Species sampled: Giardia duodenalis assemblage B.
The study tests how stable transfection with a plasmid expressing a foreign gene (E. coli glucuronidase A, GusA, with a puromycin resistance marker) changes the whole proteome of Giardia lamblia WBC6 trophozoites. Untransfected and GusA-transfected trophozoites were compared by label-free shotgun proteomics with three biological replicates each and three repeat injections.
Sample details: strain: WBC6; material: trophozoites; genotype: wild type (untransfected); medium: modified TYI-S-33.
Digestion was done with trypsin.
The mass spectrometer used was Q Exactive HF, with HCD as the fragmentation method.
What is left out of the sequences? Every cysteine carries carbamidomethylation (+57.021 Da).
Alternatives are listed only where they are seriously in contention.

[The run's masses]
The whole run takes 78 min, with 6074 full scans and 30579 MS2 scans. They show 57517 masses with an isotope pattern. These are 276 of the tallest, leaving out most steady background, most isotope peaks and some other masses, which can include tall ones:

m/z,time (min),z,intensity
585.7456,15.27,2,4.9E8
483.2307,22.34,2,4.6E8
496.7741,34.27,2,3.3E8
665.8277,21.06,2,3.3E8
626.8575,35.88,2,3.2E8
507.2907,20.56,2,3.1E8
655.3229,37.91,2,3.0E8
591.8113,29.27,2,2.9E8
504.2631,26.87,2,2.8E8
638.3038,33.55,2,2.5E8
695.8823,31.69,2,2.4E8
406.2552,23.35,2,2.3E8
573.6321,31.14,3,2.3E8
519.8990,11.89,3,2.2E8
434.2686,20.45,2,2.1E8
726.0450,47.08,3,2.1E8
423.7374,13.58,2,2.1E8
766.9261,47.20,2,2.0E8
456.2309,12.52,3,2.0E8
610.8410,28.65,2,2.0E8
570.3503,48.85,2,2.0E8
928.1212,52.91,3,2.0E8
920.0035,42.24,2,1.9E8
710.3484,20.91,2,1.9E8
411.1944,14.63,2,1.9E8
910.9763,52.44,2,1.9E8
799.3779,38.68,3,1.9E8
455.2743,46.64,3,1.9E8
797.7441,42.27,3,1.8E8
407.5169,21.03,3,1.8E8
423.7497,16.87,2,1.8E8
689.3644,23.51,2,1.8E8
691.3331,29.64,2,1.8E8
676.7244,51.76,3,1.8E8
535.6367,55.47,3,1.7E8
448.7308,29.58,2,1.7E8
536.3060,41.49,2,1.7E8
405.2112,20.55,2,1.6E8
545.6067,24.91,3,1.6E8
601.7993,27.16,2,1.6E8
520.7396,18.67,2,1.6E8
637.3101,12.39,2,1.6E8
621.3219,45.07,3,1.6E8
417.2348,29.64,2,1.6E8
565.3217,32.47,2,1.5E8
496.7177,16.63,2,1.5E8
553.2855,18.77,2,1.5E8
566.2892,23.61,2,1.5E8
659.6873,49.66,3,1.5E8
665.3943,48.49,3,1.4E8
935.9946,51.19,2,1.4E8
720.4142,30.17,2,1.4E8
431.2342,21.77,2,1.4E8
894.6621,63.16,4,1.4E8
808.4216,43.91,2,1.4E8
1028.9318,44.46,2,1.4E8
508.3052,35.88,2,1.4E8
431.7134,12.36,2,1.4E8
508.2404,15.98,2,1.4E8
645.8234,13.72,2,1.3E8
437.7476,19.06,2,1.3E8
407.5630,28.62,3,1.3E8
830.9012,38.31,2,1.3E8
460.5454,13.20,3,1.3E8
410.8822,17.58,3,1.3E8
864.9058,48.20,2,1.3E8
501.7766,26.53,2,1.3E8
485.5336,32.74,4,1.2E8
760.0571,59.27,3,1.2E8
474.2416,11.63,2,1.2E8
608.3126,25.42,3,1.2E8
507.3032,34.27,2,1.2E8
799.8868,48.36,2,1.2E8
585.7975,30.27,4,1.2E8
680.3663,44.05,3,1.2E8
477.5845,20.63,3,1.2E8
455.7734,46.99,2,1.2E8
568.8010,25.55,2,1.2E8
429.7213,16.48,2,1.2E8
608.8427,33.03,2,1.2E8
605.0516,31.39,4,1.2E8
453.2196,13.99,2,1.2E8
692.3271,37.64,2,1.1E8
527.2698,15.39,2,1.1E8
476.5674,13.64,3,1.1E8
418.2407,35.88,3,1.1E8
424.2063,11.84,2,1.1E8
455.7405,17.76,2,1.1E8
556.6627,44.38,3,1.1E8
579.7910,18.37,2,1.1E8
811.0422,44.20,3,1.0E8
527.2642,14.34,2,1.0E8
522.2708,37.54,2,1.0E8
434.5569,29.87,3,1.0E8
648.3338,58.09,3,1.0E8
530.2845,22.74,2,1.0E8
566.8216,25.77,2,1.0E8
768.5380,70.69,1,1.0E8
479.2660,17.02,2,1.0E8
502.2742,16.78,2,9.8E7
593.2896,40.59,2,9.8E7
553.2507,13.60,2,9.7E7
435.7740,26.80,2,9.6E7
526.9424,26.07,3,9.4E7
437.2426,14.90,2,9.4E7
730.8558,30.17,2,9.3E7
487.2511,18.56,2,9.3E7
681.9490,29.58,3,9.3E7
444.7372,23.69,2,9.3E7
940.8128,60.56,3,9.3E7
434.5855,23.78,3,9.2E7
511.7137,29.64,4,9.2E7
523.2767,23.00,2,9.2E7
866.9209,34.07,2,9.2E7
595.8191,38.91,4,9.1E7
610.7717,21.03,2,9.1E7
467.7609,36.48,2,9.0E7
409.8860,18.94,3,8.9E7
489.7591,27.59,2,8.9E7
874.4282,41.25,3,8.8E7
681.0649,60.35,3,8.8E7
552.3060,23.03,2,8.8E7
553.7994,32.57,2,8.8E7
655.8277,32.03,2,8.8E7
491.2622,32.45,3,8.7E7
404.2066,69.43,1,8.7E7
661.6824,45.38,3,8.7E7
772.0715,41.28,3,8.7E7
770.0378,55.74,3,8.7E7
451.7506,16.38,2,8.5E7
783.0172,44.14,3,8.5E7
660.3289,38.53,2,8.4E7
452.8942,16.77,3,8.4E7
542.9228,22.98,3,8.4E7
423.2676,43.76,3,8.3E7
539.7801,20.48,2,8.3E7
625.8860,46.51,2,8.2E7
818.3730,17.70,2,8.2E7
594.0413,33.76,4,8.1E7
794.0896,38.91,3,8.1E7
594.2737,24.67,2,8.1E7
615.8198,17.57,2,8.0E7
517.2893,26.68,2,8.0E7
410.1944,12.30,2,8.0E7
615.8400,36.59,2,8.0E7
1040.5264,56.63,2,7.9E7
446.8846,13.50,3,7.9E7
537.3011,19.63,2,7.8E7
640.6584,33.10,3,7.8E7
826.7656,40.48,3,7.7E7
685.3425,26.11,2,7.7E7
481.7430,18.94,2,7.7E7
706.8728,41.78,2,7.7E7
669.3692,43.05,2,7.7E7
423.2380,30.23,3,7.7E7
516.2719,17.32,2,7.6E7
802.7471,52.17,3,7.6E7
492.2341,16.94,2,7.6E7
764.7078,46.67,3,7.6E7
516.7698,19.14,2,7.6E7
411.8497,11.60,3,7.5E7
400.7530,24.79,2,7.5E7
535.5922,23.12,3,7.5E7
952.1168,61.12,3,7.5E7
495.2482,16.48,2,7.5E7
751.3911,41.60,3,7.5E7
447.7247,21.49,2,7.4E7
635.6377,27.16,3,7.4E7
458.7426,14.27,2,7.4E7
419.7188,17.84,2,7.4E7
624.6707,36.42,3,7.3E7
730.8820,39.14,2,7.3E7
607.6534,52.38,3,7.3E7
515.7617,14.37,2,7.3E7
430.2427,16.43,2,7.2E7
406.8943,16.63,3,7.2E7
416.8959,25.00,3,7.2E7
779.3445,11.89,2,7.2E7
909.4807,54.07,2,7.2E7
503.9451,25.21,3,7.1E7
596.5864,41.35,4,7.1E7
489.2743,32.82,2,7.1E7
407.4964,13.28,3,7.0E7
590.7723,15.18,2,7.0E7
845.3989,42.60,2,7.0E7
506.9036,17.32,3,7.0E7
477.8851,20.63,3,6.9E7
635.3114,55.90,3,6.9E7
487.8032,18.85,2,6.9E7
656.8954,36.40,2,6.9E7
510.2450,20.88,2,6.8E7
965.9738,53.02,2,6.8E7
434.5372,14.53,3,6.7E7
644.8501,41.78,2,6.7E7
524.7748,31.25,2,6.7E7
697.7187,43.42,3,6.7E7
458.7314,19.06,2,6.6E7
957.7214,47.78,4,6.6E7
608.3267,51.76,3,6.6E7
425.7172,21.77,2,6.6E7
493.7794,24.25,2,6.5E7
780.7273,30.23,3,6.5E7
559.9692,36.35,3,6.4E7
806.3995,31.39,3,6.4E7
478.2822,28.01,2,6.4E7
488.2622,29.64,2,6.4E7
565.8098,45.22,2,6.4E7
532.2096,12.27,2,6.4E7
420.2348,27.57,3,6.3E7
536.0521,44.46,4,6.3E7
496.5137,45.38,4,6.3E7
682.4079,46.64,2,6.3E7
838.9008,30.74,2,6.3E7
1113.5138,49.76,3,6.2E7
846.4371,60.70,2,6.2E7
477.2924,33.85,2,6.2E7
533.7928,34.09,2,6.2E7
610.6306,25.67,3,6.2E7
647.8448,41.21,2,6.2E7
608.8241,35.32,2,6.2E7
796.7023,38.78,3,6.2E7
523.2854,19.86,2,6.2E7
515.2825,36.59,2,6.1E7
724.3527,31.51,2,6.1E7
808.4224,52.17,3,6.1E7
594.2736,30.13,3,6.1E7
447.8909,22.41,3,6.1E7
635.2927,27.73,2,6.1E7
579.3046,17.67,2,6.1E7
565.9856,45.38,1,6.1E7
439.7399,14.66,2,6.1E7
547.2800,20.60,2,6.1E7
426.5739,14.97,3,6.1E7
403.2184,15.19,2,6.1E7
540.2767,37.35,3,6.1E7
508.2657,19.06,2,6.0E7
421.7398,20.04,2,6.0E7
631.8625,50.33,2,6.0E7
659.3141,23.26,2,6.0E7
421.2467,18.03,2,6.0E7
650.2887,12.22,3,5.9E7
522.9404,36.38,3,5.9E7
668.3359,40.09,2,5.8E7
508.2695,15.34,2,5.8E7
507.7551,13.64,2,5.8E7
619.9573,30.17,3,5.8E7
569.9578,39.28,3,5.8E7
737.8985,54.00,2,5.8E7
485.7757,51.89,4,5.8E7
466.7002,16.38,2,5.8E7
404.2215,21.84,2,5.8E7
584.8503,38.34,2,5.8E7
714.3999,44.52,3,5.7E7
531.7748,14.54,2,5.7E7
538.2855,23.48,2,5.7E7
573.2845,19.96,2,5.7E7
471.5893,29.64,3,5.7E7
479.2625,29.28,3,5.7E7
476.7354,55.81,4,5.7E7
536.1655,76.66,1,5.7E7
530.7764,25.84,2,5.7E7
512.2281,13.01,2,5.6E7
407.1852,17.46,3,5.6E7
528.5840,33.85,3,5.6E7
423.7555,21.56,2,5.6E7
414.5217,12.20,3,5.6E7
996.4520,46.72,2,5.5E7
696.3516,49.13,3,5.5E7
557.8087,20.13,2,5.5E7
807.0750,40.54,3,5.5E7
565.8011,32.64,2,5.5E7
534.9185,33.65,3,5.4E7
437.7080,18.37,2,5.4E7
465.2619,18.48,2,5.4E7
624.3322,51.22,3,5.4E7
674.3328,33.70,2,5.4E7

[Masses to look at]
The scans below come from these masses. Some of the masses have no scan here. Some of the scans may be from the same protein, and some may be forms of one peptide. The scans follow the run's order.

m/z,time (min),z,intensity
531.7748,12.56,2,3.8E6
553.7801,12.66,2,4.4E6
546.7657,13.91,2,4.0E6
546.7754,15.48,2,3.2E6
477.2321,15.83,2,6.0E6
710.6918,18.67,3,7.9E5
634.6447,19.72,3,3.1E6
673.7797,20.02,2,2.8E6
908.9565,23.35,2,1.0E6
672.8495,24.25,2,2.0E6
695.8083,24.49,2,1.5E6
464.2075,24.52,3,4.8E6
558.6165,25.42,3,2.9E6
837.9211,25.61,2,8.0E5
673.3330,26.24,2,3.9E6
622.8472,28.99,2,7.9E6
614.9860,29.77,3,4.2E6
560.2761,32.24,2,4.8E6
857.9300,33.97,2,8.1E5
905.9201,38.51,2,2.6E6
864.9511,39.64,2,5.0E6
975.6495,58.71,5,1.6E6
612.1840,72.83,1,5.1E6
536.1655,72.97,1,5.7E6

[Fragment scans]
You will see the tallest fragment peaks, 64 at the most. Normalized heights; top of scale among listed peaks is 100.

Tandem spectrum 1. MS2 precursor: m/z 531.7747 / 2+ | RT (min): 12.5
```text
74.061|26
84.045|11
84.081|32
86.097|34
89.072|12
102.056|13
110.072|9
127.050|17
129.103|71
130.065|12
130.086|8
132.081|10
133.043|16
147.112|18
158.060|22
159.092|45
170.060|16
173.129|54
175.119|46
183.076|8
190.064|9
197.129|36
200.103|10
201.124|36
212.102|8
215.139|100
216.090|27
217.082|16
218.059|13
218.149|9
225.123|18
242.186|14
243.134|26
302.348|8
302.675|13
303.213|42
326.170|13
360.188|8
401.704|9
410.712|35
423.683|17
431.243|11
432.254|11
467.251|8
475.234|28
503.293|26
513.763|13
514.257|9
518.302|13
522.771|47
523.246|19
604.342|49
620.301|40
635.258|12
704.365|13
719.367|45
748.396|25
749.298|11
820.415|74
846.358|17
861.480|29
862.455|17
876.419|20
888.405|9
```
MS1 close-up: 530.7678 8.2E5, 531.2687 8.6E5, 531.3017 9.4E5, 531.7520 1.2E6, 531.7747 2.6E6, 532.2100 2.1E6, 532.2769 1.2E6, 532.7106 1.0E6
Explained peaks: 175.119 (y(1)), 303.213 (y(2)), 432.254 (y(3)), 503.293 (y(4)), 604.342 (y(5)), 302.675 (y(5) 2+), 719.367 (y(6)), 360.188 (y(6) 2+), 820.415 (y(7)), 410.712 (y(7) 2+), 467.251 (y(8) 2+), 243.134 (b(2)), 401.704 (y(7)-H2O 2+), 225.123 (b(2)-H2O), 326.170 (b(3)-H2O), 102.056 (a(1)), 215.139 (a(2)), 522.771 (precursor-H2O 2+), 217.082 (TD internal), 74.061 (Imm-T), 84.045 (Imm-E-H2O), 84.081 (Imm-K-NH3), 86.097 (Imm-L/I)
Interpretation: ELTDTAEKR
Confidence in the match: almost certain, 99%
Source protein: Coiled-coil protein/Viral A-type inclusion protein repeat protein (QR46_4310, A0A132NNV1)

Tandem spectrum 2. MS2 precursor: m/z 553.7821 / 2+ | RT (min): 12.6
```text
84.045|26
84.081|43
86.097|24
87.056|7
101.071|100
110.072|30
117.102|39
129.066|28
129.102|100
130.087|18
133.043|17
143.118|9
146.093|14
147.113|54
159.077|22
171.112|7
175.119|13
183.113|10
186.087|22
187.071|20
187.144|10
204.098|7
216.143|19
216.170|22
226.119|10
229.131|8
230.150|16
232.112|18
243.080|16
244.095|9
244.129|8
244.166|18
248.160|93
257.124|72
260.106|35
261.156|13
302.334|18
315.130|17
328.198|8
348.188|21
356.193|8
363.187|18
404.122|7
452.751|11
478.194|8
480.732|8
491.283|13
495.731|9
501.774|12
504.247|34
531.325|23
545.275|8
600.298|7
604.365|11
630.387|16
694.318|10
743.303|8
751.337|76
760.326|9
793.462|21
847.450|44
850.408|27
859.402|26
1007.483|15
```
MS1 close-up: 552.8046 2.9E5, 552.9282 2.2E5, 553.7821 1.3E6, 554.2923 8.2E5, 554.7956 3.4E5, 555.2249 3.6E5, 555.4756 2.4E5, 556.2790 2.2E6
Explained peaks: 147.113 (y(1)), 248.160 (y(2)), 363.187 (y(3)), 491.283 (y(4)), 604.365 (y(5)), 847.450 (y(7)), 1007.483 (y(8)), 504.247 (y(8) 2+), 260.106 (b(2)), 859.402 (b(7)), 129.102 (y(1)-H2O), 130.087 (y(1)-NH3), 230.150 (y(2)-H2O), 495.731 (y(8)-NH3 2+), 232.112 (a(2)), 404.122 (CNE internal), 84.045 (Imm-E-H2O), 84.081 (Imm-K-NH3), 86.097 (Imm-L/I), 87.056 (Imm-N), 133.043 (Imm-C(cam))
Interpretation: VCNELKDTK
Confidence in the match: highly likely, 90%
Source protein: Coiled-coil protein/Viral A-type inclusion protein repeat protein (QR46_4310, A0A132NNV1)
Probably mixed in: DAQYVAANKK (2+, m/z 554.29): 187.071 (b(2)), 315.130 (b(3)), 478.194 (b(4)), 531.325 (y(5)), 793.462 (y(7))

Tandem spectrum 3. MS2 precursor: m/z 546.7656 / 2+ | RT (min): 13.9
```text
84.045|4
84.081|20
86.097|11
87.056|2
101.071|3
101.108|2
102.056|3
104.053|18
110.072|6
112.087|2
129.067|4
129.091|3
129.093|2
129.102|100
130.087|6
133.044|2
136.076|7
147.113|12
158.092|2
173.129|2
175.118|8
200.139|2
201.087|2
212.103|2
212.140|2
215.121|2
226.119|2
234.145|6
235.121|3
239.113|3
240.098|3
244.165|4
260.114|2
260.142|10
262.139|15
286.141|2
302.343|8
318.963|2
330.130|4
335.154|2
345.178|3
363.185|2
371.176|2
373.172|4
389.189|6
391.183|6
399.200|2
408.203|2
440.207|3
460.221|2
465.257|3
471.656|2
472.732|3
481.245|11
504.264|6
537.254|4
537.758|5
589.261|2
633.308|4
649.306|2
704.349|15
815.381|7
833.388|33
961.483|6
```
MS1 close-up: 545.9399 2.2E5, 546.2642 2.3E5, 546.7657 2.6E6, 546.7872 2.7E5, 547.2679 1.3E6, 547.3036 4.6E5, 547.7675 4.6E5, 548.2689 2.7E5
Explained peaks: 147.113 (y(1)), 262.139 (y(2)), 391.183 (y(3)), 504.264 (y(4)), 633.308 (y(5)), 704.349 (y(6)), 833.388 (y(7)), 961.483 (y(8)), 481.245 (y(8) 2+), 260.142 (b(2)), 389.189 (b(3)), 460.221 (b(4)), 589.261 (b(5)), 129.102 (y(1)-H2O), 130.087 (y(1)-NH3), 373.172 (y(3)-H2O), 815.381 (y(7)-H2O), 472.732 (y(8)-NH3 2+), 371.176 (b(3)-H2O), 537.758 (precursor-H2O 2+), 201.087 (EA internal), 330.130 (EAE internal), 84.045 (Imm-E-H2O), 84.081 (Imm-K-NH3), 86.097 (Imm-L/I), 101.108 (Imm-K), 102.056 (Imm-E), 104.053 (Imm-M)
Interpretation: MKEAEIEDK
Confidence in the match: almost certain, 99%
Source protein: Coiled-coil protein/Viral A-type inclusion protein repeat protein (QR46_4310, A0A132NNV1)

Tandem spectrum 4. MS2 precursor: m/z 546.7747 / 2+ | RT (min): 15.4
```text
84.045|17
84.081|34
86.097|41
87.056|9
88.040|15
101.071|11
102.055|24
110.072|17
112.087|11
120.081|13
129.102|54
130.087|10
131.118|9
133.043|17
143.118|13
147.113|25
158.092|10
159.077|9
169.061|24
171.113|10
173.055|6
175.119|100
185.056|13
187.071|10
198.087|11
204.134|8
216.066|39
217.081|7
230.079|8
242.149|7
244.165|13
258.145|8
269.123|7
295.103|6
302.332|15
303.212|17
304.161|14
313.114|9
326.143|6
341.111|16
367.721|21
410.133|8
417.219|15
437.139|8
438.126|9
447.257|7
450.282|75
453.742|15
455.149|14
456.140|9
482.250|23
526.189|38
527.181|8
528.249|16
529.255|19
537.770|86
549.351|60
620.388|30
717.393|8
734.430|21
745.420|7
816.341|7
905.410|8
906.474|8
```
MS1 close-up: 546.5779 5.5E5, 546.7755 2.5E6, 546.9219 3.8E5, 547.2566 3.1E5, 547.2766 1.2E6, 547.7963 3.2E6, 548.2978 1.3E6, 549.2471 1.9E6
Explained peaks: 175.119 (y(1)), 303.212 (y(2)), 450.282 (y(3)), 549.351 (y(4)), 620.388 (y(5)), 734.430 (y(6)), 367.721 (y(6) 2+), 906.474 (y(8)), 453.742 (y(8) 2+), 482.250 (y(9) 2+), 187.071 (b(2)), 158.092 (y(1)-NH3), 169.061 (b(2)-H2O), 341.111 (b(4)-H2O), 455.149 (b(5)-H2O), 456.140 (b(5)-NH3), 526.189 (b(6)-H2O), 102.055 (a(1)), 159.077 (a(2)), 537.770 (precursor-H2O 2+), 143.118 (AV-CO internal), 171.113 (AV internal), 173.055 (GD internal), 230.079 (DN internal), 84.045 (Imm-E-H2O), 84.081 (Imm-K-NH3), 87.056 (Imm-N), 88.040 (Imm-D), 112.087 (Imm-R-NH3), 120.081 (Imm-F)
Interpretation: EGGDNAVFKR
Confidence in the match: almost certain, 99%
Source protein: Coiled-coil protein/Viral A-type inclusion protein repeat protein (QR46_4310, A0A132NNV1)

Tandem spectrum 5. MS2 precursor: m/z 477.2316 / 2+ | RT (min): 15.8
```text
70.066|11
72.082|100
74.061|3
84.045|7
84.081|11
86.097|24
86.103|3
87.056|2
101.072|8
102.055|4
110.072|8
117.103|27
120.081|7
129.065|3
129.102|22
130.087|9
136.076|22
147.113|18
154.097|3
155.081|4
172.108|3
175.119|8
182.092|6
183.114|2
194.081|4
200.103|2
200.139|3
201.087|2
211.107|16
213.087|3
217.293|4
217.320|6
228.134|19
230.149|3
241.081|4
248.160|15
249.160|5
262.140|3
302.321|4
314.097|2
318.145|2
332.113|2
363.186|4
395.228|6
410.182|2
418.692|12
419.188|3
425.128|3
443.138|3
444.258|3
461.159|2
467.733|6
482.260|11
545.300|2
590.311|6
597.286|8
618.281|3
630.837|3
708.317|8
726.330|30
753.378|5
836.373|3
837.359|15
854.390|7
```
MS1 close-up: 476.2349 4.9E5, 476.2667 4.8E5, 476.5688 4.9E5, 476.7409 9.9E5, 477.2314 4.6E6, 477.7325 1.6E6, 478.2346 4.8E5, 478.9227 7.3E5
Explained peaks: 147.113 (y(1)), 248.160 (y(2)), 395.228 (y(3)), 482.260 (y(4)), 597.286 (y(5)), 726.330 (y(6)), 854.390 (y(7)), 228.134 (b(2)), 129.102 (y(1)-H2O), 130.087 (y(1)-NH3), 230.149 (y(2)-H2O), 708.317 (y(6)-H2O), 836.373 (y(7)-H2O), 837.359 (y(7)-NH3), 418.692 (y(7)-H2O 2+), 419.188 (y(7)-NH3 2+), 211.107 (b(2)-NH3), 200.139 (a(2)), 72.082 (Imm-V), 74.061 (Imm-T), 84.045 (Imm-E-H2O), 84.081 (Imm-K-NH3), 101.072 (Imm-Q), 102.055 (Imm-E), 120.081 (Imm-F)
Interpretation: VQEDSFTK
Confidence in the match: almost certain, 99%
Source protein: Coiled-coil protein/Viral A-type inclusion protein repeat protein (QR46_4310, A0A132NNV1)

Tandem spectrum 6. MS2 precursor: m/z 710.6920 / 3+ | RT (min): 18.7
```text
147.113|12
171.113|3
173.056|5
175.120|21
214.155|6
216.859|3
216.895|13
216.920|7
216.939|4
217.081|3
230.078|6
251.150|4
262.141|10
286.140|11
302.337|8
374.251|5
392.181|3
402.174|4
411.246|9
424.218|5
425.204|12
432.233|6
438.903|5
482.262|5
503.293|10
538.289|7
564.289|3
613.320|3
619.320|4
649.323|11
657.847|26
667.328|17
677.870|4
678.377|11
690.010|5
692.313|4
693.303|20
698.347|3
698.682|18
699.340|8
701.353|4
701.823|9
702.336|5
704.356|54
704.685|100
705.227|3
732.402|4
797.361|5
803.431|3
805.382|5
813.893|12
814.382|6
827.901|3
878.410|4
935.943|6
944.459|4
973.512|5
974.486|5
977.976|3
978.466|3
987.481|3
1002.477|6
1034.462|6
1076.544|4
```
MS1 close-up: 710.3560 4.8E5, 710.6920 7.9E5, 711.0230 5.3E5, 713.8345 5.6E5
Explained peaks: 175.120 (y(1)), 374.251 (y(3)), 503.293 (y(4)), 1002.477 (y(9)), 657.847 (y(11) 2+), 944.459 (y(16) 2+), 564.289 (b(9) 2+), 813.893 (b(14) 2+), 878.410 (b(15) 2+), 977.976 (b(17) 2+), 827.901 (y(14)-NH3 2+), 935.943 (y(16)-NH3 2+), 797.361 (b(7)-H2O), 805.382 (b(14)-NH3 2+), 214.155 (a(2)), 704.356 (precursor-H2O 3+), 704.685 (precursor-NH3 3+), 217.081 (SE internal)
Interpretation: QLSEELDRRPTGEDEKAR as its M+1 isotope
Confidence in the match: more likely than not, 70%
Source protein: Coiled-coil protein/Viral A-type inclusion protein repeat protein (QR46_4310, A0A132NNV1), if the peptide is right

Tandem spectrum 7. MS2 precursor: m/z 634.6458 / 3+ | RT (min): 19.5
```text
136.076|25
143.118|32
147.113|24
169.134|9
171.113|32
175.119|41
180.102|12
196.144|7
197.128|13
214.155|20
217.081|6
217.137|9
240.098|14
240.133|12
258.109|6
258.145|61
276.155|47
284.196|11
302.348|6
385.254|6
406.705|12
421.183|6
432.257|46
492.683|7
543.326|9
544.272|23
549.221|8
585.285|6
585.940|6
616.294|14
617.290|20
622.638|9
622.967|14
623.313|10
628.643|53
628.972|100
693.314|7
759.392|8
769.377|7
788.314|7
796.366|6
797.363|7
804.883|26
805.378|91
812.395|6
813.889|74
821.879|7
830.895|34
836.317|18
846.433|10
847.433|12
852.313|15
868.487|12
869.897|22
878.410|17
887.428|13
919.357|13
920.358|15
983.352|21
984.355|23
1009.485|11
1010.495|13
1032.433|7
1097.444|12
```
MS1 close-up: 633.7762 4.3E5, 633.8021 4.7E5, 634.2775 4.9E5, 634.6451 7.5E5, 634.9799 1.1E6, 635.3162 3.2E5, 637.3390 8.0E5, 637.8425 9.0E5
Explained peaks: 147.113 (y(1)), 276.155 (y(2)), 830.895 (y(14) 2+), 887.428 (y(15) 2+), 813.889 (b(14) 2+), 878.410 (b(15) 2+), 258.145 (y(2)-H2O), 821.879 (y(14)-H2O 2+), 797.363 (b(7)-H2O), 804.883 (b(14)-H2O 2+), 805.378 (b(14)-NH3 2+), 869.897 (b(15)-NH3 2+), 214.155 (a(2)), 628.643 (precursor-H2O 3+), 628.972 (precursor-NH3 3+), 217.081 (SE internal)
Interpretation: QLSEELDRRPTGEDEK
Confidence in the match: highly likely, 90%
Source protein: Coiled-coil protein/Viral A-type inclusion protein repeat protein (QR46_4310, A0A132NNV1)

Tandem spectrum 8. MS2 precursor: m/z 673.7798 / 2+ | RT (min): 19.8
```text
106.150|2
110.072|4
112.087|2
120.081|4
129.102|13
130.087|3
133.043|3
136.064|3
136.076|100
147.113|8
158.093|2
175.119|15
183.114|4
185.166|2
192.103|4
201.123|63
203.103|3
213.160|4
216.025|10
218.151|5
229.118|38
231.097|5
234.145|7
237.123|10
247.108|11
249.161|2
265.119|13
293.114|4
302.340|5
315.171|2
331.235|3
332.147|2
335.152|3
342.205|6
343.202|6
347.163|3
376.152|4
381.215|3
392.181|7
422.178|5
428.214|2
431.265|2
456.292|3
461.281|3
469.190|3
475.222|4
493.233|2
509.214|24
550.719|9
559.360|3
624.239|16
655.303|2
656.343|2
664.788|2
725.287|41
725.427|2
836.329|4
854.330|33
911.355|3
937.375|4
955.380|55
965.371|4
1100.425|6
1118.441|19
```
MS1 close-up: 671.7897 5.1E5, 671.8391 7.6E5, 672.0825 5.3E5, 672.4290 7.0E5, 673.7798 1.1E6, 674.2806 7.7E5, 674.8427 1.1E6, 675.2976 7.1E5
Explained peaks: 175.119 (y(1)), 335.152 (y(2)), 422.178 (y(3)), 509.214 (y(4)), 624.239 (y(5)), 725.287 (y(6)), 854.330 (y(7)), 955.380 (y(8)), 1118.441 (y(9)), 229.118 (b(2)), 392.181 (b(3)), 493.233 (b(4)), 158.093 (y(1)-NH3), 937.375 (y(8)-H2O), 469.190 (y(8)-H2O 2+), 1100.425 (y(9)-H2O), 550.719 (y(9)-H2O 2+), 475.222 (b(4)-H2O), 201.123 (a(2)), 203.103 (TE-CO internal), 231.097 (TE internal), 237.123 (YT-CO internal), 247.108 (YT-H2O internal), 265.119 (YT internal), 332.147 (TET internal), 112.087 (Imm-R-NH3), 133.043 (Imm-C(cam)), 136.076 (Imm-Y)
Interpretation: DLYTETDSSCR
Confidence in the match: almost certain, 99%
Source protein: Coiled-coil protein/Viral A-type inclusion protein repeat protein (QR46_4310, A0A132NNV1)

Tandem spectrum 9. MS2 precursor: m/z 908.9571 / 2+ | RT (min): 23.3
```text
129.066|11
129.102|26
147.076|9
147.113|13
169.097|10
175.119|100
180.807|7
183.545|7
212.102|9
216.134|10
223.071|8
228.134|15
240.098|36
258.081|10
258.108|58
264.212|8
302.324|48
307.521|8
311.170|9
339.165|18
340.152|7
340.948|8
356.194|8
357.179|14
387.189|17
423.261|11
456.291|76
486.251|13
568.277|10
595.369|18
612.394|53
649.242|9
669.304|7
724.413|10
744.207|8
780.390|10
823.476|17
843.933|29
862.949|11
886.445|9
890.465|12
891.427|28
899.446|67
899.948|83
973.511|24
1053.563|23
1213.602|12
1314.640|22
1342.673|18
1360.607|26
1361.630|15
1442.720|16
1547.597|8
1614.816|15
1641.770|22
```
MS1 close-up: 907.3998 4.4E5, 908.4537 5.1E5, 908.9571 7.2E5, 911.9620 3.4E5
Explained peaks: 175.119 (y(1)), 456.291 (y(4)), 612.394 (y(5)), 843.933 (y(14) 2+), 258.108 (b(2)), 357.179 (b(3)), 1360.607 (b(11)), 1641.770 (b(14)), 595.369 (y(5)-NH3), 724.413 (y(6)-NH3), 823.476 (y(7)-NH3), 1053.563 (y(9)-NH3), 1213.602 (y(10)-NH3), 1314.640 (y(11)-NH3), 1442.720 (y(12)-NH3), 240.098 (b(2)-H2O), 339.165 (b(3)-H2O), 340.152 (b(3)-NH3), 568.277 (b(5)-H2O), 899.446 (precursor-H2O 2+), 899.948 (precursor-NH3 2+), 169.097 (PA internal), 228.134 (QV internal), 356.194 (QVQ internal)
Interpretation: EQVQTCTEVERPALR as its M+1 isotope
Confidence in the match: highly likely, 90%
Source protein: Coiled-coil protein/Viral A-type inclusion protein repeat protein (QR46_4310, A0A132NNV1)

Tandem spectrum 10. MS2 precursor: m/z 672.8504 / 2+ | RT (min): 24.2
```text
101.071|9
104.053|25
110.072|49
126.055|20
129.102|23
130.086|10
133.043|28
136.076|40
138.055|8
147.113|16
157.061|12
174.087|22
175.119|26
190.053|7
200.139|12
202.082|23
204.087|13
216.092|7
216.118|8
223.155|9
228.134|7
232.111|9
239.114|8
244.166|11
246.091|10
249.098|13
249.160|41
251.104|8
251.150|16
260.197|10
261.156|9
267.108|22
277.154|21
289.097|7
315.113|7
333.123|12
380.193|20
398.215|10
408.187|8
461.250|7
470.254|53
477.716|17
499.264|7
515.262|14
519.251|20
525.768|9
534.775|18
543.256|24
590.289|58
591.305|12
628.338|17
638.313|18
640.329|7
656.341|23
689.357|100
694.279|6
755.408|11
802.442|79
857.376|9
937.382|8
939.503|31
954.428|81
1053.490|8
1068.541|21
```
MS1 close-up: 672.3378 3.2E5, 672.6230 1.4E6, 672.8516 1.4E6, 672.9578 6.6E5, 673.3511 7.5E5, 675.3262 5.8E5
Explained peaks: 175.119 (y(1)), 519.251 (y(4)), 590.289 (y(5)), 689.357 (y(6)), 802.442 (y(7)), 939.503 (y(8)), 470.254 (y(8) 2+), 1068.541 (y(9)), 534.775 (y(9) 2+), 277.154 (b(2)), 543.256 (b(4)), 656.341 (b(5)), 755.408 (b(6)), 461.250 (y(8)-H2O 2+), 525.768 (y(9)-H2O 2+), 249.160 (a(2)), 515.262 (a(4)), 223.155 (HL-CO internal), 239.114 (EH-CO internal), 249.098 (EH-H2O internal), 251.150 (HL internal), 267.108 (EH internal), 380.193 (LEH internal), 101.071 (Imm-Q), 110.072 (Imm-H), 136.076 (Imm-Y)
Interpretation: YLEHLVASQER
Confidence in the match: almost certain, 99%
Source protein: Coiled-coil protein/Viral A-type inclusion protein repeat protein (QR46_4310, A0A132NNV1)
Probably mixed in: NSMNIDGACVPNDETHNK (3+, m/z 672.62): 147.113 (y(1)), 202.082 (b(2)), 261.156 (y(2)), 333.123 (b(3)), 398.215 (y(3)), 499.264 (y(4)), 857.376 (y(7)), 954.428 (y(8)), 1053.490 (y(9))

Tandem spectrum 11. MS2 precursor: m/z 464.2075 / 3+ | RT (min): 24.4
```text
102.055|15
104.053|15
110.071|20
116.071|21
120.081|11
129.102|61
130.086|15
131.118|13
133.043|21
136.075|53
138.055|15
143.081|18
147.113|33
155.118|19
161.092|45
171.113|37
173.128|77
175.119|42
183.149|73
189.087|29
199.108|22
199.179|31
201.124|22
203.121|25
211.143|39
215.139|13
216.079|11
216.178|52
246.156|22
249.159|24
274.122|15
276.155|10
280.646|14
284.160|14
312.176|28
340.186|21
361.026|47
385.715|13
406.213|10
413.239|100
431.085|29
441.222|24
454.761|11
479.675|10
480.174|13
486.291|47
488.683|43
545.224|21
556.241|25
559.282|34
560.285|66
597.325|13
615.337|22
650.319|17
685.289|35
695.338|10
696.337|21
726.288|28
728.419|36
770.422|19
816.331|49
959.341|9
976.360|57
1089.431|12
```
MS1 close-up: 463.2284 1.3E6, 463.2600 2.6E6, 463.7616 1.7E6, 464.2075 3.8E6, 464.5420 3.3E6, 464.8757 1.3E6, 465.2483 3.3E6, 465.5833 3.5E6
Explained peaks: 175.119 (y(1)), 312.176 (y(2)), 441.222 (y(3)), 556.241 (y(4)), 685.289 (y(5)), 816.331 (y(6)), 976.360 (y(7)), 488.683 (y(7) 2+), 1089.431 (y(8)), 545.224 (y(8) 2+), 189.087 (b(2)), 959.341 (y(7)-NH3), 479.675 (y(7)-H2O 2+), 480.174 (y(7)-NH3 2+), 284.160 (b(3)-H2O), 161.092 (a(2)), 102.055 (Imm-E), 104.053 (Imm-M), 110.071 (Imm-H), 133.043 (Imm-C(cam))
Interpretation: TSIICMEDEHR
Confidence in the match: almost certain, 99%
Source protein: Coiled-coil protein/Viral A-type inclusion protein repeat protein (QR46_4310, A0A132NNV1)

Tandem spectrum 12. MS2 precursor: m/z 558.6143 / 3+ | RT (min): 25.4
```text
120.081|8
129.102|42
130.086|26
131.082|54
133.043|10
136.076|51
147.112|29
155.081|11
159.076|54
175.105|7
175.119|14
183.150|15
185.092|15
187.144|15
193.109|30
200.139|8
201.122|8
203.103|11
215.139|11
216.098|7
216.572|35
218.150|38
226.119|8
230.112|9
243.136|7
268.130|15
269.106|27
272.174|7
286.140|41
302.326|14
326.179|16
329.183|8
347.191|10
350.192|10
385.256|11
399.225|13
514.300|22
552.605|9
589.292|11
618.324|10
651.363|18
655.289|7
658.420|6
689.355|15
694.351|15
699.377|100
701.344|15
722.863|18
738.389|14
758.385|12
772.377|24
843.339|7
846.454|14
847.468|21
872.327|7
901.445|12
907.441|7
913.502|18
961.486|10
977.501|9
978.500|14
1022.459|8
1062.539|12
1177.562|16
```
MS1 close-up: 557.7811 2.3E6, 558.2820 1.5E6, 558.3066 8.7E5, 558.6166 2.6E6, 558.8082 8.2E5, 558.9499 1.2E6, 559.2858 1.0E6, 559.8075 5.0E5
Explained peaks: 147.112 (y(1)), 218.150 (y(2)), 347.191 (y(3)), 961.486 (y(8)), 1062.539 (y(9)), 1177.562 (y(10)), 589.292 (y(10) 2+), 694.351 (y(12) 2+), 722.863 (y(13) 2+), 758.385 (y(14) 2+), 159.076 (b(2)), 230.112 (b(3)), 129.102 (y(1)-H2O), 130.086 (y(1)-NH3), 200.139 (y(2)-H2O), 201.122 (y(2)-NH3), 329.183 (y(3)-H2O), 131.082 (a(2)), 552.605 (precursor-H2O 3+), 226.119 (AGP internal)
Interpretation: SAAGPIDTSEELREAK
Confidence in the match: almost certain, 98%
Source protein: Coiled-coil protein/Viral A-type inclusion protein repeat protein (QR46_4310, A0A132NNV1)

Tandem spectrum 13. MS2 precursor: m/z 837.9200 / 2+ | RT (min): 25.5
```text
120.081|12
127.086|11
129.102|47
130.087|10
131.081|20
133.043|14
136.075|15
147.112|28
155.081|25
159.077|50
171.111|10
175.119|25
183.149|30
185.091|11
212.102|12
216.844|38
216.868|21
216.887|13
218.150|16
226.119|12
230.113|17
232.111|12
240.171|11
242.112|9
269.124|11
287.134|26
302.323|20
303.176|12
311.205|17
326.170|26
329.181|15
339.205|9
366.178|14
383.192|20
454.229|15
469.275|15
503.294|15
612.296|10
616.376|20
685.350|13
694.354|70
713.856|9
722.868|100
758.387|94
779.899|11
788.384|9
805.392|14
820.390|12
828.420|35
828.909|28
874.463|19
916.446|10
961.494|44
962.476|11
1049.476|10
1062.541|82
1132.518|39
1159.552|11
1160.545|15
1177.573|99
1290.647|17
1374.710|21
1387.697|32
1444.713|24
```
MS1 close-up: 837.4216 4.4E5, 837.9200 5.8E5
Explained peaks: 147.112 (y(1)), 218.150 (y(2)), 503.294 (y(4)), 616.376 (y(5)), 874.463 (y(7)), 961.494 (y(8)), 1062.541 (y(9)), 1177.573 (y(10)), 1290.647 (y(11)), 1387.697 (y(12)), 694.354 (y(12) 2+), 1444.713 (y(13)), 722.868 (y(13) 2+), 758.387 (y(14) 2+), 159.077 (b(2)), 230.113 (b(3)), 287.134 (b(4)), 612.296 (b(7)), 129.102 (y(1)-H2O), 130.087 (y(1)-NH3), 329.181 (y(3)-H2O), 1159.552 (y(10)-H2O), 1160.545 (y(10)-NH3), 685.350 (y(12)-H2O 2+), 713.856 (y(13)-H2O 2+), 212.102 (b(3)-H2O), 269.124 (b(4)-H2O), 366.178 (b(5)-H2O), 131.081 (a(2)), 828.420 (precursor-H2O 2+), 828.909 (precursor-NH3 2+), 127.086 (GP-CO internal), 155.081 (GP internal), 226.119 (AGP internal), 326.170 (PID internal), 339.205 (AGPI internal), 383.192 (GPID internal)
Interpretation: SAAGPIDTSEELREAK as its M+1 isotope
Confidence in the match: almost certain, 99%
Source protein: Coiled-coil protein/Viral A-type inclusion protein repeat protein (QR46_4310, A0A132NNV1)

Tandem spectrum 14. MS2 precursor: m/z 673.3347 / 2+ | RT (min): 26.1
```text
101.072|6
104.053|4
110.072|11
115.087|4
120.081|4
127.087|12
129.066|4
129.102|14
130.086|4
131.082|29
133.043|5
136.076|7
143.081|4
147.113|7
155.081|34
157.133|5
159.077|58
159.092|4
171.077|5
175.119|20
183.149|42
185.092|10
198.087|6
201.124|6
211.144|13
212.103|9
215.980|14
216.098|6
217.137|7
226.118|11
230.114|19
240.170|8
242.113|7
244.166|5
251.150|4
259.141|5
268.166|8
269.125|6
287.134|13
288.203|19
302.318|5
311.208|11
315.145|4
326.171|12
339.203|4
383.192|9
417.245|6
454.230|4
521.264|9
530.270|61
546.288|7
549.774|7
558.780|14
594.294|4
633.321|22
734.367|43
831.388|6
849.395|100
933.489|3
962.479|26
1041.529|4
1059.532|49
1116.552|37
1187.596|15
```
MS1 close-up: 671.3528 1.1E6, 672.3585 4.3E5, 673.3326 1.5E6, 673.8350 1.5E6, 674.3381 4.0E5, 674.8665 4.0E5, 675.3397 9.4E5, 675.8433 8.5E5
Compared with scan 12, the neutral mass is about 328.17 Da lighter. Shared peaks include that scan's b(2) and b(3). Shifted by that mass, divided by the ion's charge: that scan's y(8) to 633.321 (y(5) here), y(9) to 734.367 (y(6) here), y(10) to 849.395 (y(7) here), y(12) 2+ to 530.270 (y(9) 2+ here), y(13) 2+ to 558.780 (y(10) 2+ here).
Explained peaks: 175.119 (y(1)), 288.203 (y(2)), 417.245 (y(3)), 546.288 (y(4)), 633.321 (y(5)), 734.367 (y(6)), 849.395 (y(7)), 962.479 (y(8)), 1059.532 (y(9)), 530.270 (y(9) 2+), 1116.552 (y(10)), 558.780 (y(10) 2+), 1187.596 (y(11)), 594.294 (y(11) 2+), 159.077 (b(2)), 230.114 (b(3)), 287.134 (b(4)), 831.388 (y(7)-H2O), 1041.529 (y(9)-H2O), 521.264 (y(9)-H2O 2+), 549.774 (y(10)-H2O 2+), 212.103 (b(3)-H2O), 269.125 (b(4)-H2O), 131.082 (a(2)), 259.141 (a(4)), 101.072 (AG-CO internal), 115.087 (AA-CO internal), 127.087 (GP-CO internal), 129.066 (AG internal), 143.081 (AA internal), 155.081 (GP internal), 183.149 (PI-CO internal), 211.144 (PI internal), 226.118 (AGP internal), 268.166 (GPI internal), 326.171 (PID internal), 339.203 (AGPI internal), 383.192 (GPID internal)
Interpretation: SAAGPIDTSEELR
Confidence in the match: almost certain, 99%
Source protein: Coiled-coil protein/Viral A-type inclusion protein repeat protein (QR46_4310, A0A132NNV1)

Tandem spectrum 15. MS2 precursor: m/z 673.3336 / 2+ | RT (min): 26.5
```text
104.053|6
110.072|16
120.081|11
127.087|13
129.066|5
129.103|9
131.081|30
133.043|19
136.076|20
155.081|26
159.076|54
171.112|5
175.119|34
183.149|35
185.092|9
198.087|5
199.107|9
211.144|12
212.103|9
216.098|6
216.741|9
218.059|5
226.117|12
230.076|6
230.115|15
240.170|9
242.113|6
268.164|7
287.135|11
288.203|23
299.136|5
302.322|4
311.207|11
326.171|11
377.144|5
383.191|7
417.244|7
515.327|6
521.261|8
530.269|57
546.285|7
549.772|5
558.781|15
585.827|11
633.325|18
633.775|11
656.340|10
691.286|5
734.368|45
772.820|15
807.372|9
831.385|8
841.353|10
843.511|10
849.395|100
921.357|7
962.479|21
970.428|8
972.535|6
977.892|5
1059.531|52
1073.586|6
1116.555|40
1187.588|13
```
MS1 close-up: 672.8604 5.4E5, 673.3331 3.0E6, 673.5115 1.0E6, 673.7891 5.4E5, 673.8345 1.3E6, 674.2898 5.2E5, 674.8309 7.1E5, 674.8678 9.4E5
Same precursor as scan 14 and at about the same time. The peaks in common include scan 14's y(6), y(7), y(8), y(9), y(9) 2+, y(10), y(10) 2+ and y(11).
Explained peaks: 175.119 (y(1)), 288.203 (y(2)), 417.244 (y(3)), 546.285 (y(4)), 633.325 (y(5)), 734.368 (y(6)), 849.395 (y(7)), 962.479 (y(8)), 1059.531 (y(9)), 530.269 (y(9) 2+), 1116.555 (y(10)), 558.781 (y(10) 2+), 1187.588 (y(11)), 159.076 (b(2)), 230.115 (b(3)), 287.135 (b(4)), 831.385 (y(7)-H2O), 521.261 (y(9)-H2O 2+), 549.772 (y(10)-H2O 2+), 212.103 (b(3)-H2O), 131.081 (a(2)), 127.087 (GP-CO internal), 129.066 (AG internal), 155.081 (GP internal), 183.149 (PI-CO internal), 211.144 (PI internal), 226.117 (AGP internal), 268.164 (GPI internal), 326.171 (PID internal), 383.191 (GPID internal)
Interpretation: SAAGPIDTSEELR
Confidence in the match: almost certain, 99%
Source protein: Coiled-coil protein/Viral A-type inclusion protein repeat protein (QR46_4310, A0A132NNV1)

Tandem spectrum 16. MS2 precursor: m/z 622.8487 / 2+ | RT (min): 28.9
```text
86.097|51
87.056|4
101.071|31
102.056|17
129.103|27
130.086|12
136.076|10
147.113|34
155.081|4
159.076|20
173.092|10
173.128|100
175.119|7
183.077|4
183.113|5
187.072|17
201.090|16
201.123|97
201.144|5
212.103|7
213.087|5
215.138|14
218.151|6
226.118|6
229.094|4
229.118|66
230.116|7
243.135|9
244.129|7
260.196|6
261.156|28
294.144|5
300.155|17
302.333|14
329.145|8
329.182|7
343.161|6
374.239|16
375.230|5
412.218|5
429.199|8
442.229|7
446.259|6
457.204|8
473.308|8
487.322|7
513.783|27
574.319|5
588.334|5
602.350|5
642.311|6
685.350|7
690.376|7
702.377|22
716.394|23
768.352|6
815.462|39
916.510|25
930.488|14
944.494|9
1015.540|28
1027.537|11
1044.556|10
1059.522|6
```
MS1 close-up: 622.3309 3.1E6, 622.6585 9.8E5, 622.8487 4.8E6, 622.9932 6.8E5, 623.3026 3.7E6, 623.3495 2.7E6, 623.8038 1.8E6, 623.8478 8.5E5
Explained peaks: 147.113 (y(1)), 260.196 (y(2)), 487.322 (y(4)), 602.350 (y(5)), 716.394 (y(6)), 815.462 (y(7)), 916.510 (y(8)), 201.123 (b(2)), 329.182 (b(3)), 129.103 (y(1)-H2O), 130.086 (y(1)-NH3), 1027.537 (y(9)-NH3), 513.783 (y(9)-H2O 2+), 183.113 (b(2)-H2O), 412.218 (b(4)-H2O), 173.128 (a(2)), 212.103 (QT-H2O internal), 230.116 (QT internal), 329.145 (VND internal), 343.161 (DNL internal), 457.204 (NDNL internal), 86.097 (Imm-L/I), 87.056 (Imm-N), 101.071 (Imm-Q)
Interpretation: SIQTVNDNLIK
Confidence in the match: almost certain, 99%
Source protein: Coiled-coil protein/Viral A-type inclusion protein repeat protein (QR46_4310, A0A132NNV1)
Probably mixed in: DAEDIQQALDK (2+, m/z 623.30): 187.072 (b(2)), 446.259 (y(4)), 574.319 (y(5)), 702.377 (y(6)), 930.488 (y(8))

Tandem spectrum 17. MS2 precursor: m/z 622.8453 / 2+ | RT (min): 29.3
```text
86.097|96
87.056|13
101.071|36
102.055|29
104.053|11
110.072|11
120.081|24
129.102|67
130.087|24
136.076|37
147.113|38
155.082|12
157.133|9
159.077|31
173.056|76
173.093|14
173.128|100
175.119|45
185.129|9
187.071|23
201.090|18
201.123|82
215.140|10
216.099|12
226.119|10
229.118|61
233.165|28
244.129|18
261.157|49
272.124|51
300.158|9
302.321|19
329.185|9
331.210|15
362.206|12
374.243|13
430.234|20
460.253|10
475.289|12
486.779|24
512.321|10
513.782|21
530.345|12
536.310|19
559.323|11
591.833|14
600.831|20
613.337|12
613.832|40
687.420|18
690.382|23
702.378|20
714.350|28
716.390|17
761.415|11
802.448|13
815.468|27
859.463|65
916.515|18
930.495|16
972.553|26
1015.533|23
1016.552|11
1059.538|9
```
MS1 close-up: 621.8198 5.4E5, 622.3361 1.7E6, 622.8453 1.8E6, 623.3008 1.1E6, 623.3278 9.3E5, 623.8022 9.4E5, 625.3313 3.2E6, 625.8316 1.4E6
Same precursor as scan 16 and at about the same time. The peaks in common include that scan's b(2), b(3), y(1), y(6), y(7) and y(8).
Explained peaks: 147.113 (y(1)), 716.390 (y(6)), 815.468 (y(7)), 916.515 (y(8)), 201.123 (b(2)), 329.185 (b(3)), 430.234 (b(4)), 129.102 (y(1)-H2O), 130.087 (y(1)-NH3), 513.782 (y(9)-H2O 2+), 173.128 (a(2)), 613.832 (precursor-H2O 2+), 86.097 (Imm-L/I), 87.056 (Imm-N), 101.071 (Imm-Q)
Interpretation: SIQTVNDNLIK
Confidence in the match: almost certain, 99%
Source protein: Coiled-coil protein/Viral A-type inclusion protein repeat protein (QR46_4310, A0A132NNV1)

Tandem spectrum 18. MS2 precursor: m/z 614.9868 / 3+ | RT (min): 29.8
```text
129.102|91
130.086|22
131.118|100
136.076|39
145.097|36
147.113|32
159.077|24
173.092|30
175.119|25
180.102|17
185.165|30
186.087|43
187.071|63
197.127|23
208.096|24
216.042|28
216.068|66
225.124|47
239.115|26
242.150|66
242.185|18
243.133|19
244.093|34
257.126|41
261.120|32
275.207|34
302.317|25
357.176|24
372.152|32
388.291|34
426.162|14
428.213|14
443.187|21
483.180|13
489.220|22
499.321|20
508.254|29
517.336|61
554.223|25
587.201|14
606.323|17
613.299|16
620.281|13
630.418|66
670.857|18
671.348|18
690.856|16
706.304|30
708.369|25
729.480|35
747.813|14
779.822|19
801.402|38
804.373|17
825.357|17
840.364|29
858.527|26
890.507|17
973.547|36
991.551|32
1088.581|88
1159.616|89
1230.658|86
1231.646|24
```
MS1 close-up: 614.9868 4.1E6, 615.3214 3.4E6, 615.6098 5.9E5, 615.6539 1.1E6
Explained peaks: 147.113 (y(1)), 275.207 (y(2)), 388.291 (y(3)), 517.336 (y(4)), 630.418 (y(5)), 729.480 (y(6)), 858.527 (y(7)), 973.547 (y(8)), 1088.581 (y(9)), 1159.616 (y(10)), 1230.658 (y(11)), 708.369 (y(13) 2+), 801.402 (y(15) 2+), 242.150 (b(2)), 357.176 (b(3)), 428.213 (b(4)), 613.299 (b(6)), 129.102 (y(1)-H2O), 130.086 (y(1)-NH3), 499.321 (y(4)-H2O), 670.857 (y(12)-H2O 2+), 671.348 (y(12)-NH3 2+), 225.124 (b(2)-NH3), 159.077 (DA-CO internal), 186.087 (GQ internal), 187.071 (DA internal), 242.185 (LK internal), 243.133 (IE internal), 244.093 (QD internal), 257.126 (AGQ internal), 372.152 (QDAG internal)
Interpretation: LQDAGQAADDEVIELKK
Confidence in the match: almost certain, 99%
Source protein: Coiled-coil protein/Viral A-type inclusion protein repeat protein (QR46_4310, A0A132NNV1)

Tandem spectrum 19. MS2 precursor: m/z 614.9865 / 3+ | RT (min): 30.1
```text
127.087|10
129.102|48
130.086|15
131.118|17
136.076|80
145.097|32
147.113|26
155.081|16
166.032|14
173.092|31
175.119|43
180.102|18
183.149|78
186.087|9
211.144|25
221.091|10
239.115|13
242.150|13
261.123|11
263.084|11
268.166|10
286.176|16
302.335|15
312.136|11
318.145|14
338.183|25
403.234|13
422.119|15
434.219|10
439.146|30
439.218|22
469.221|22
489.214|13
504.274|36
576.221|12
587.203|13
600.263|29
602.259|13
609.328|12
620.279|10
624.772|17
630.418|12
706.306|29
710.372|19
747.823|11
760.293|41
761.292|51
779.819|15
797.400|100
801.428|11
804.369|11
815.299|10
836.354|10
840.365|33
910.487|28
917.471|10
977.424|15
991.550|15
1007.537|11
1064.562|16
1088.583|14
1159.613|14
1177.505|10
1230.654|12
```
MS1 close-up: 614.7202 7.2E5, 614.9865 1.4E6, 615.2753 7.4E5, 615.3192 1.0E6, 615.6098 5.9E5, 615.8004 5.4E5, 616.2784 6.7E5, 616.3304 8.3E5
The same precursor as scan 18 and at about the same time. Recurring here: that scan's b(2), y(1), y(5), y(9), y(10) and y(11).
Explained peaks: 147.113 (y(1)), 630.418 (y(5)), 1088.583 (y(9)), 1159.613 (y(10)), 1230.654 (y(11)), 242.150 (b(2)), 129.102 (y(1)-H2O), 130.086 (y(1)-NH3)
Interpretation: LQDAGQAADDEVIELKK
Confidence in the match: highly likely, 90%
Source protein: Coiled-coil protein/Viral A-type inclusion protein repeat protein (QR46_4310, A0A132NNV1)
Probably mixed in: YGPISTGIYEK (2+, m/z 614.31): 221.091 (b(2)), 318.145 (b(3)), 439.218 (y(3)), 609.328 (y(5)), 710.372 (y(6)), 797.400 (y(7)), 910.487 (y(8)), 1007.537 (y(9)), 1064.562 (y(10))

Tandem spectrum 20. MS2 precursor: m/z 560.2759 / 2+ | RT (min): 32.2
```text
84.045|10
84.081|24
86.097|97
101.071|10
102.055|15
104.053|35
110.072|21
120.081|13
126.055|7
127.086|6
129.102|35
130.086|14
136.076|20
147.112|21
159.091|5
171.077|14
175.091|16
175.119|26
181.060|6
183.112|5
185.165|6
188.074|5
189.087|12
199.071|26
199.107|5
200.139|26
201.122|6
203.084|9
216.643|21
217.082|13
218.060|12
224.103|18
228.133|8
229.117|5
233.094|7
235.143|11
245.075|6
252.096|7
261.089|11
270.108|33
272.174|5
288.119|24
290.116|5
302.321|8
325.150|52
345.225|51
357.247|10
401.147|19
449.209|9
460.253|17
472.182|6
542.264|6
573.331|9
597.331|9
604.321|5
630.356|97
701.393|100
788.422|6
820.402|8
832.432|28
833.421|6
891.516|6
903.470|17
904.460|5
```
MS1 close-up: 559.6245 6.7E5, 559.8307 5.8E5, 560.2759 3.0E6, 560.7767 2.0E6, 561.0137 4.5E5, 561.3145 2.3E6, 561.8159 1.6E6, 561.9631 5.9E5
Explained peaks: 175.119 (y(1)), 345.225 (y(3)), 460.253 (y(4)), 573.331 (y(5)), 630.356 (y(6)), 701.393 (y(7)), 832.432 (y(8)), 903.470 (y(9)), 217.082 (b(2)), 288.119 (b(3)), 199.071 (b(2)-H2O), 270.108 (b(3)-H2O), 401.147 (b(4)-H2O), 472.182 (b(5)-H2O), 102.055 (a(1)), 189.087 (a(2)), 175.091 (AM-CO internal), 201.122 (LD-CO internal), 203.084 (AM internal), 229.117 (LD internal), 290.116 (SAM internal), 84.045 (Imm-E-H2O), 86.097 (Imm-L/I), 104.053 (Imm-M)
Interpretation: ESAMAGLDGLR
Confidence in the match: almost certain, 99%
Source protein: Coiled-coil protein/Viral A-type inclusion protein repeat protein (QR46_4310, A0A132NNV1)

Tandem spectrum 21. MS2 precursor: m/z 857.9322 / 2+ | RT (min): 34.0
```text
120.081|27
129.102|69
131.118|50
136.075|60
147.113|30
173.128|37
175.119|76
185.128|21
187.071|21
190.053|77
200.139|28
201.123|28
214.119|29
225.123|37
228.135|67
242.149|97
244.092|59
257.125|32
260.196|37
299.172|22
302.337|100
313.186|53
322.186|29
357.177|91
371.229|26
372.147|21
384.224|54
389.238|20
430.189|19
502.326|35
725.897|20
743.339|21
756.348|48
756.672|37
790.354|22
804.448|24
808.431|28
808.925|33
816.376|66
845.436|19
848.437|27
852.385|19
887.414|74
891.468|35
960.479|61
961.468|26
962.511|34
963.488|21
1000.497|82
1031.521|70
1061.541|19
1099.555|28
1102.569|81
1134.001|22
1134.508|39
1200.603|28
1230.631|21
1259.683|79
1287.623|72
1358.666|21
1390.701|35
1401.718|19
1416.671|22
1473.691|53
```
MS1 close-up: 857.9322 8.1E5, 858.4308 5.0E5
Compared with scan 19, the neutral mass is about 128.09 Da lighter. Recurring here: that scan's b(2) and y(1). Shifted by that mass: that scan's y(5) to 502.326 (y(4) here), y(9) to 960.479 (y(8) here), y(10) to 1031.521 (y(9) here), y(11) to 1102.569 (y(10) here).
Explained peaks: 147.113 (y(1)), 260.196 (y(2)), 389.238 (y(3)), 502.326 (y(4)), 960.479 (y(8)), 1031.521 (y(9)), 1102.569 (y(10)), 1230.631 (y(11)), 1287.623 (y(12)), 1358.666 (y(13)), 1473.691 (y(14)), 242.149 (b(2)), 357.177 (b(3)), 129.102 (y(1)-H2O), 371.229 (y(3)-H2O), 225.123 (b(2)-NH3), 852.385 (b(9)-H2O), 244.092 (DAG internal), 257.125 (AGQ internal), 372.147 (QDAG internal)
Interpretation: LQDAGQAADDEVIELK
Confidence in the match: almost certain, 99%
Source protein: Coiled-coil protein/Viral A-type inclusion protein repeat protein (QR46_4310, A0A132NNV1)

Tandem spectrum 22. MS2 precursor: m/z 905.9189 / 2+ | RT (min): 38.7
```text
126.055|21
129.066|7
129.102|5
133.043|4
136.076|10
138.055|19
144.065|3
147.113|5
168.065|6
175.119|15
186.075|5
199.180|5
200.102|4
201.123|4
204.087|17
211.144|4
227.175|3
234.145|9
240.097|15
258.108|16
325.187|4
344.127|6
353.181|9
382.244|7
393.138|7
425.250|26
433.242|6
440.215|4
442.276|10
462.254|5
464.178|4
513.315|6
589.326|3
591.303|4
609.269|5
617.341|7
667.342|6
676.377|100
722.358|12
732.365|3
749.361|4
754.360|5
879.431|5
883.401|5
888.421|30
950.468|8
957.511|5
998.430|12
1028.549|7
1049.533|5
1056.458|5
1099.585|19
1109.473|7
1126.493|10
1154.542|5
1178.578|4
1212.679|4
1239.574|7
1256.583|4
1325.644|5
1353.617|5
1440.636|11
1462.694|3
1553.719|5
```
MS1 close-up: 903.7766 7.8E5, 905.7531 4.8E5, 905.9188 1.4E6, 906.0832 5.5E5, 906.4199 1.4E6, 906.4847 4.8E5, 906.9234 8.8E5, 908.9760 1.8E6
Explained peaks: 147.113 (y(1)), 234.145 (y(2)), 462.254 (y(4)), 591.303 (y(5)), 754.360 (y(6)), 883.401 (y(7)), 998.430 (y(8)), 1126.493 (y(9)), 1239.574 (y(10)), 1353.617 (y(11)), 1440.636 (y(12)), 1553.719 (y(13)), 258.108 (b(2)), 129.102 (y(1)-H2O), 1109.473 (y(9)-NH3), 240.097 (b(2)-H2O), 353.181 (b(3)-H2O), 440.215 (b(4)-H2O), 667.342 (b(6)-H2O), 136.076 (Imm-Y)
Interpretation: EQLSNLQDEYEDLSK
Confidence in the match: almost certain, 99%
Source protein: Coiled-coil protein/Viral A-type inclusion protein repeat protein (QR46_4310, A0A132NNV1)
Probably mixed in: GGTAHNAIPMDCSACLCFCGVSQAK (3+, m/z 904.72): 433.242 (y(4)), 589.326 (y(6)), 609.269 (b(7)), 722.358 (b(8)), 749.361 (y(7)), 1056.458 (y(9))

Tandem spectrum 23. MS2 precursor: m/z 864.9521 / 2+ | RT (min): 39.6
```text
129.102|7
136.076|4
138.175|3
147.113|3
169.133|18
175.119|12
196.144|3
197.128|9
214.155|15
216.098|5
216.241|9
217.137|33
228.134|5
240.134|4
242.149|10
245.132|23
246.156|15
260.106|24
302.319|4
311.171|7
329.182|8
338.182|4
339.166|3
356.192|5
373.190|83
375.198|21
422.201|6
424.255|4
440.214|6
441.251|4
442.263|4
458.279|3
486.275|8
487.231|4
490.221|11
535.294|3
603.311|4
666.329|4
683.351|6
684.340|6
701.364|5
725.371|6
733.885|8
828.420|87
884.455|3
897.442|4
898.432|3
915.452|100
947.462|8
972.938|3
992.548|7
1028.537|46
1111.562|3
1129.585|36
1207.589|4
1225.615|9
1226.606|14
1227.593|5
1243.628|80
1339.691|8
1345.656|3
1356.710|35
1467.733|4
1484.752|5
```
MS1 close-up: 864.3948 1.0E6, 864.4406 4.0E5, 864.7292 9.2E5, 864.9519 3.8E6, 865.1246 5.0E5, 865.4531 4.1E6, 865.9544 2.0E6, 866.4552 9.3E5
Explained peaks: 175.119 (y(1)), 246.156 (y(2)), 375.198 (y(3)), 490.221 (y(4)), 603.311 (y(5)), 828.420 (y(7)), 915.452 (y(8)), 1028.537 (y(9)), 1129.585 (y(10)), 1243.628 (y(11)), 1356.710 (y(12)), 245.132 (b(2)), 373.190 (b(3)), 486.275 (b(4)), 701.364 (b(6)), 897.442 (y(8)-H2O), 898.432 (y(8)-NH3), 1225.615 (y(11)-H2O), 1226.606 (y(11)-NH3), 1339.691 (y(12)-NH3), 1467.733 (y(13)-NH3), 733.885 (y(13)-H2O 2+), 683.351 (b(6)-H2O), 684.340 (b(6)-NH3), 884.455 (b(8)-NH3), 217.137 (a(2)), 458.279 (a(4)), 214.155 (QI-CO internal), 216.098 (NT internal), 228.134 (IN internal), 242.149 (QI internal), 260.106 (MQ internal), 311.171 (INT-H2O internal), 329.182 (INT internal), 356.192 (QIN internal), 442.263 (INTL internal), 487.231 (MQIN internal)
Interpretation: IMQINTLSPQLDEAR
Confidence in the match: almost certain, 99%
Source protein: Coiled-coil protein/Viral A-type inclusion protein repeat protein (QR46_4310, A0A132NNV1)

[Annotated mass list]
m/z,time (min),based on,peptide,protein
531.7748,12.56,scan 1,ELTDTAEKR,Coiled-coil protein/Viral A-type inclusion protein repeat protein (A0A132NNV1)
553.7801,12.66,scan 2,VCNELKDTK,Coiled-coil protein/Viral A-type inclusion protein repeat protein (A0A132NNV1)
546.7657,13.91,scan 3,MKEAEIEDK,Coiled-coil protein/Viral A-type inclusion protein repeat protein (A0A132NNV1)
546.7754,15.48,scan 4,EGGDNAVFKR,Coiled-coil protein/Viral A-type inclusion protein repeat protein (A0A132NNV1)
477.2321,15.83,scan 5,VQEDSFTK,Coiled-coil protein/Viral A-type inclusion protein repeat protein (A0A132NNV1)
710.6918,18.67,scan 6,QLSEELDRRPTGEDEKAR as its M+1 isotope (uncertain),"Coiled-coil protein/Viral A-type inclusion protein repeat protein (A0A132NNV1), if the peptide is right"
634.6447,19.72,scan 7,QLSEELDRRPTGEDEK,Coiled-coil protein/Viral A-type inclusion protein repeat protein (A0A132NNV1)
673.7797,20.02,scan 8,DLYTETDSSCR,Coiled-coil protein/Viral A-type inclusion protein repeat protein (A0A132NNV1)
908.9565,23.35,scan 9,EQVQTCTEVERPALR as its M+1 isotope,Coiled-coil protein/Viral A-type inclusion protein repeat protein (A0A132NNV1)
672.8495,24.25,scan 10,YLEHLVASQER,Coiled-coil protein/Viral A-type inclusion protein repeat protein (A0A132NNV1)
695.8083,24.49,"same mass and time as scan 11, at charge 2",TSIICMEDEHR,Coiled-coil protein/Viral A-type inclusion protein repeat protein (A0A132NNV1)
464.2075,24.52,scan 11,TSIICMEDEHR,Coiled-coil protein/Viral A-type inclusion protein repeat protein (A0A132NNV1)
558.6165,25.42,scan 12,SAAGPIDTSEELREAK,Coiled-coil protein/Viral A-type inclusion protein repeat protein (A0A132NNV1)
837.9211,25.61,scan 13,SAAGPIDTSEELREAK as its M+1 isotope,Coiled-coil protein/Viral A-type inclusion protein repeat protein (A0A132NNV1)
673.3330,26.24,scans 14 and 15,SAAGPIDTSEELR,Coiled-coil protein/Viral A-type inclusion protein repeat protein (A0A132NNV1)
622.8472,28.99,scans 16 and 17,SIQTVNDNLIK,Coiled-coil protein/Viral A-type inclusion protein repeat protein (A0A132NNV1)
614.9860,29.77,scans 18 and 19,LQDAGQAADDEVIELKK,Coiled-coil protein/Viral A-type inclusion protein repeat protein (A0A132NNV1)
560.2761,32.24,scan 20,ESAMAGLDGLR,Coiled-coil protein/Viral A-type inclusion protein repeat protein (A0A132NNV1)
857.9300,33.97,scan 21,LQDAGQAADDEVIELK,Coiled-coil protein/Viral A-type inclusion protein repeat protein (A0A132NNV1)
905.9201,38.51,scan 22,EQLSNLQDEYEDLSK,Coiled-coil protein/Viral A-type inclusion protein repeat protein (A0A132NNV1)
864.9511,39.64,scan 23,IMQINTLSPQLDEAR,Coiled-coil protein/Viral A-type inclusion protein repeat protein (A0A132NNV1)
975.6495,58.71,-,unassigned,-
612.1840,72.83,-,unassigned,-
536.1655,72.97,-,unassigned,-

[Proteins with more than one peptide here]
- Scans 1, 2, 3, 4, 5, 7, 8, 9, 10, 11, 12, 13, 14, 15, 16, 17, 18, 19, 20, 21, 22 and 23: 18 peptides of Coiled-coil protein/Viral A-type inclusion protein repeat protein (QR46_4310, A0A132NNV1). These scans cover residues 23-31, 39-49, 180-190, 207-217, 230-246, 303-317, 337-362, 425-440, 445-455, 602-616, 620-643, 710-718, 738-745 and 748-758 of its 1671 residues. Scan 6 may belong here too.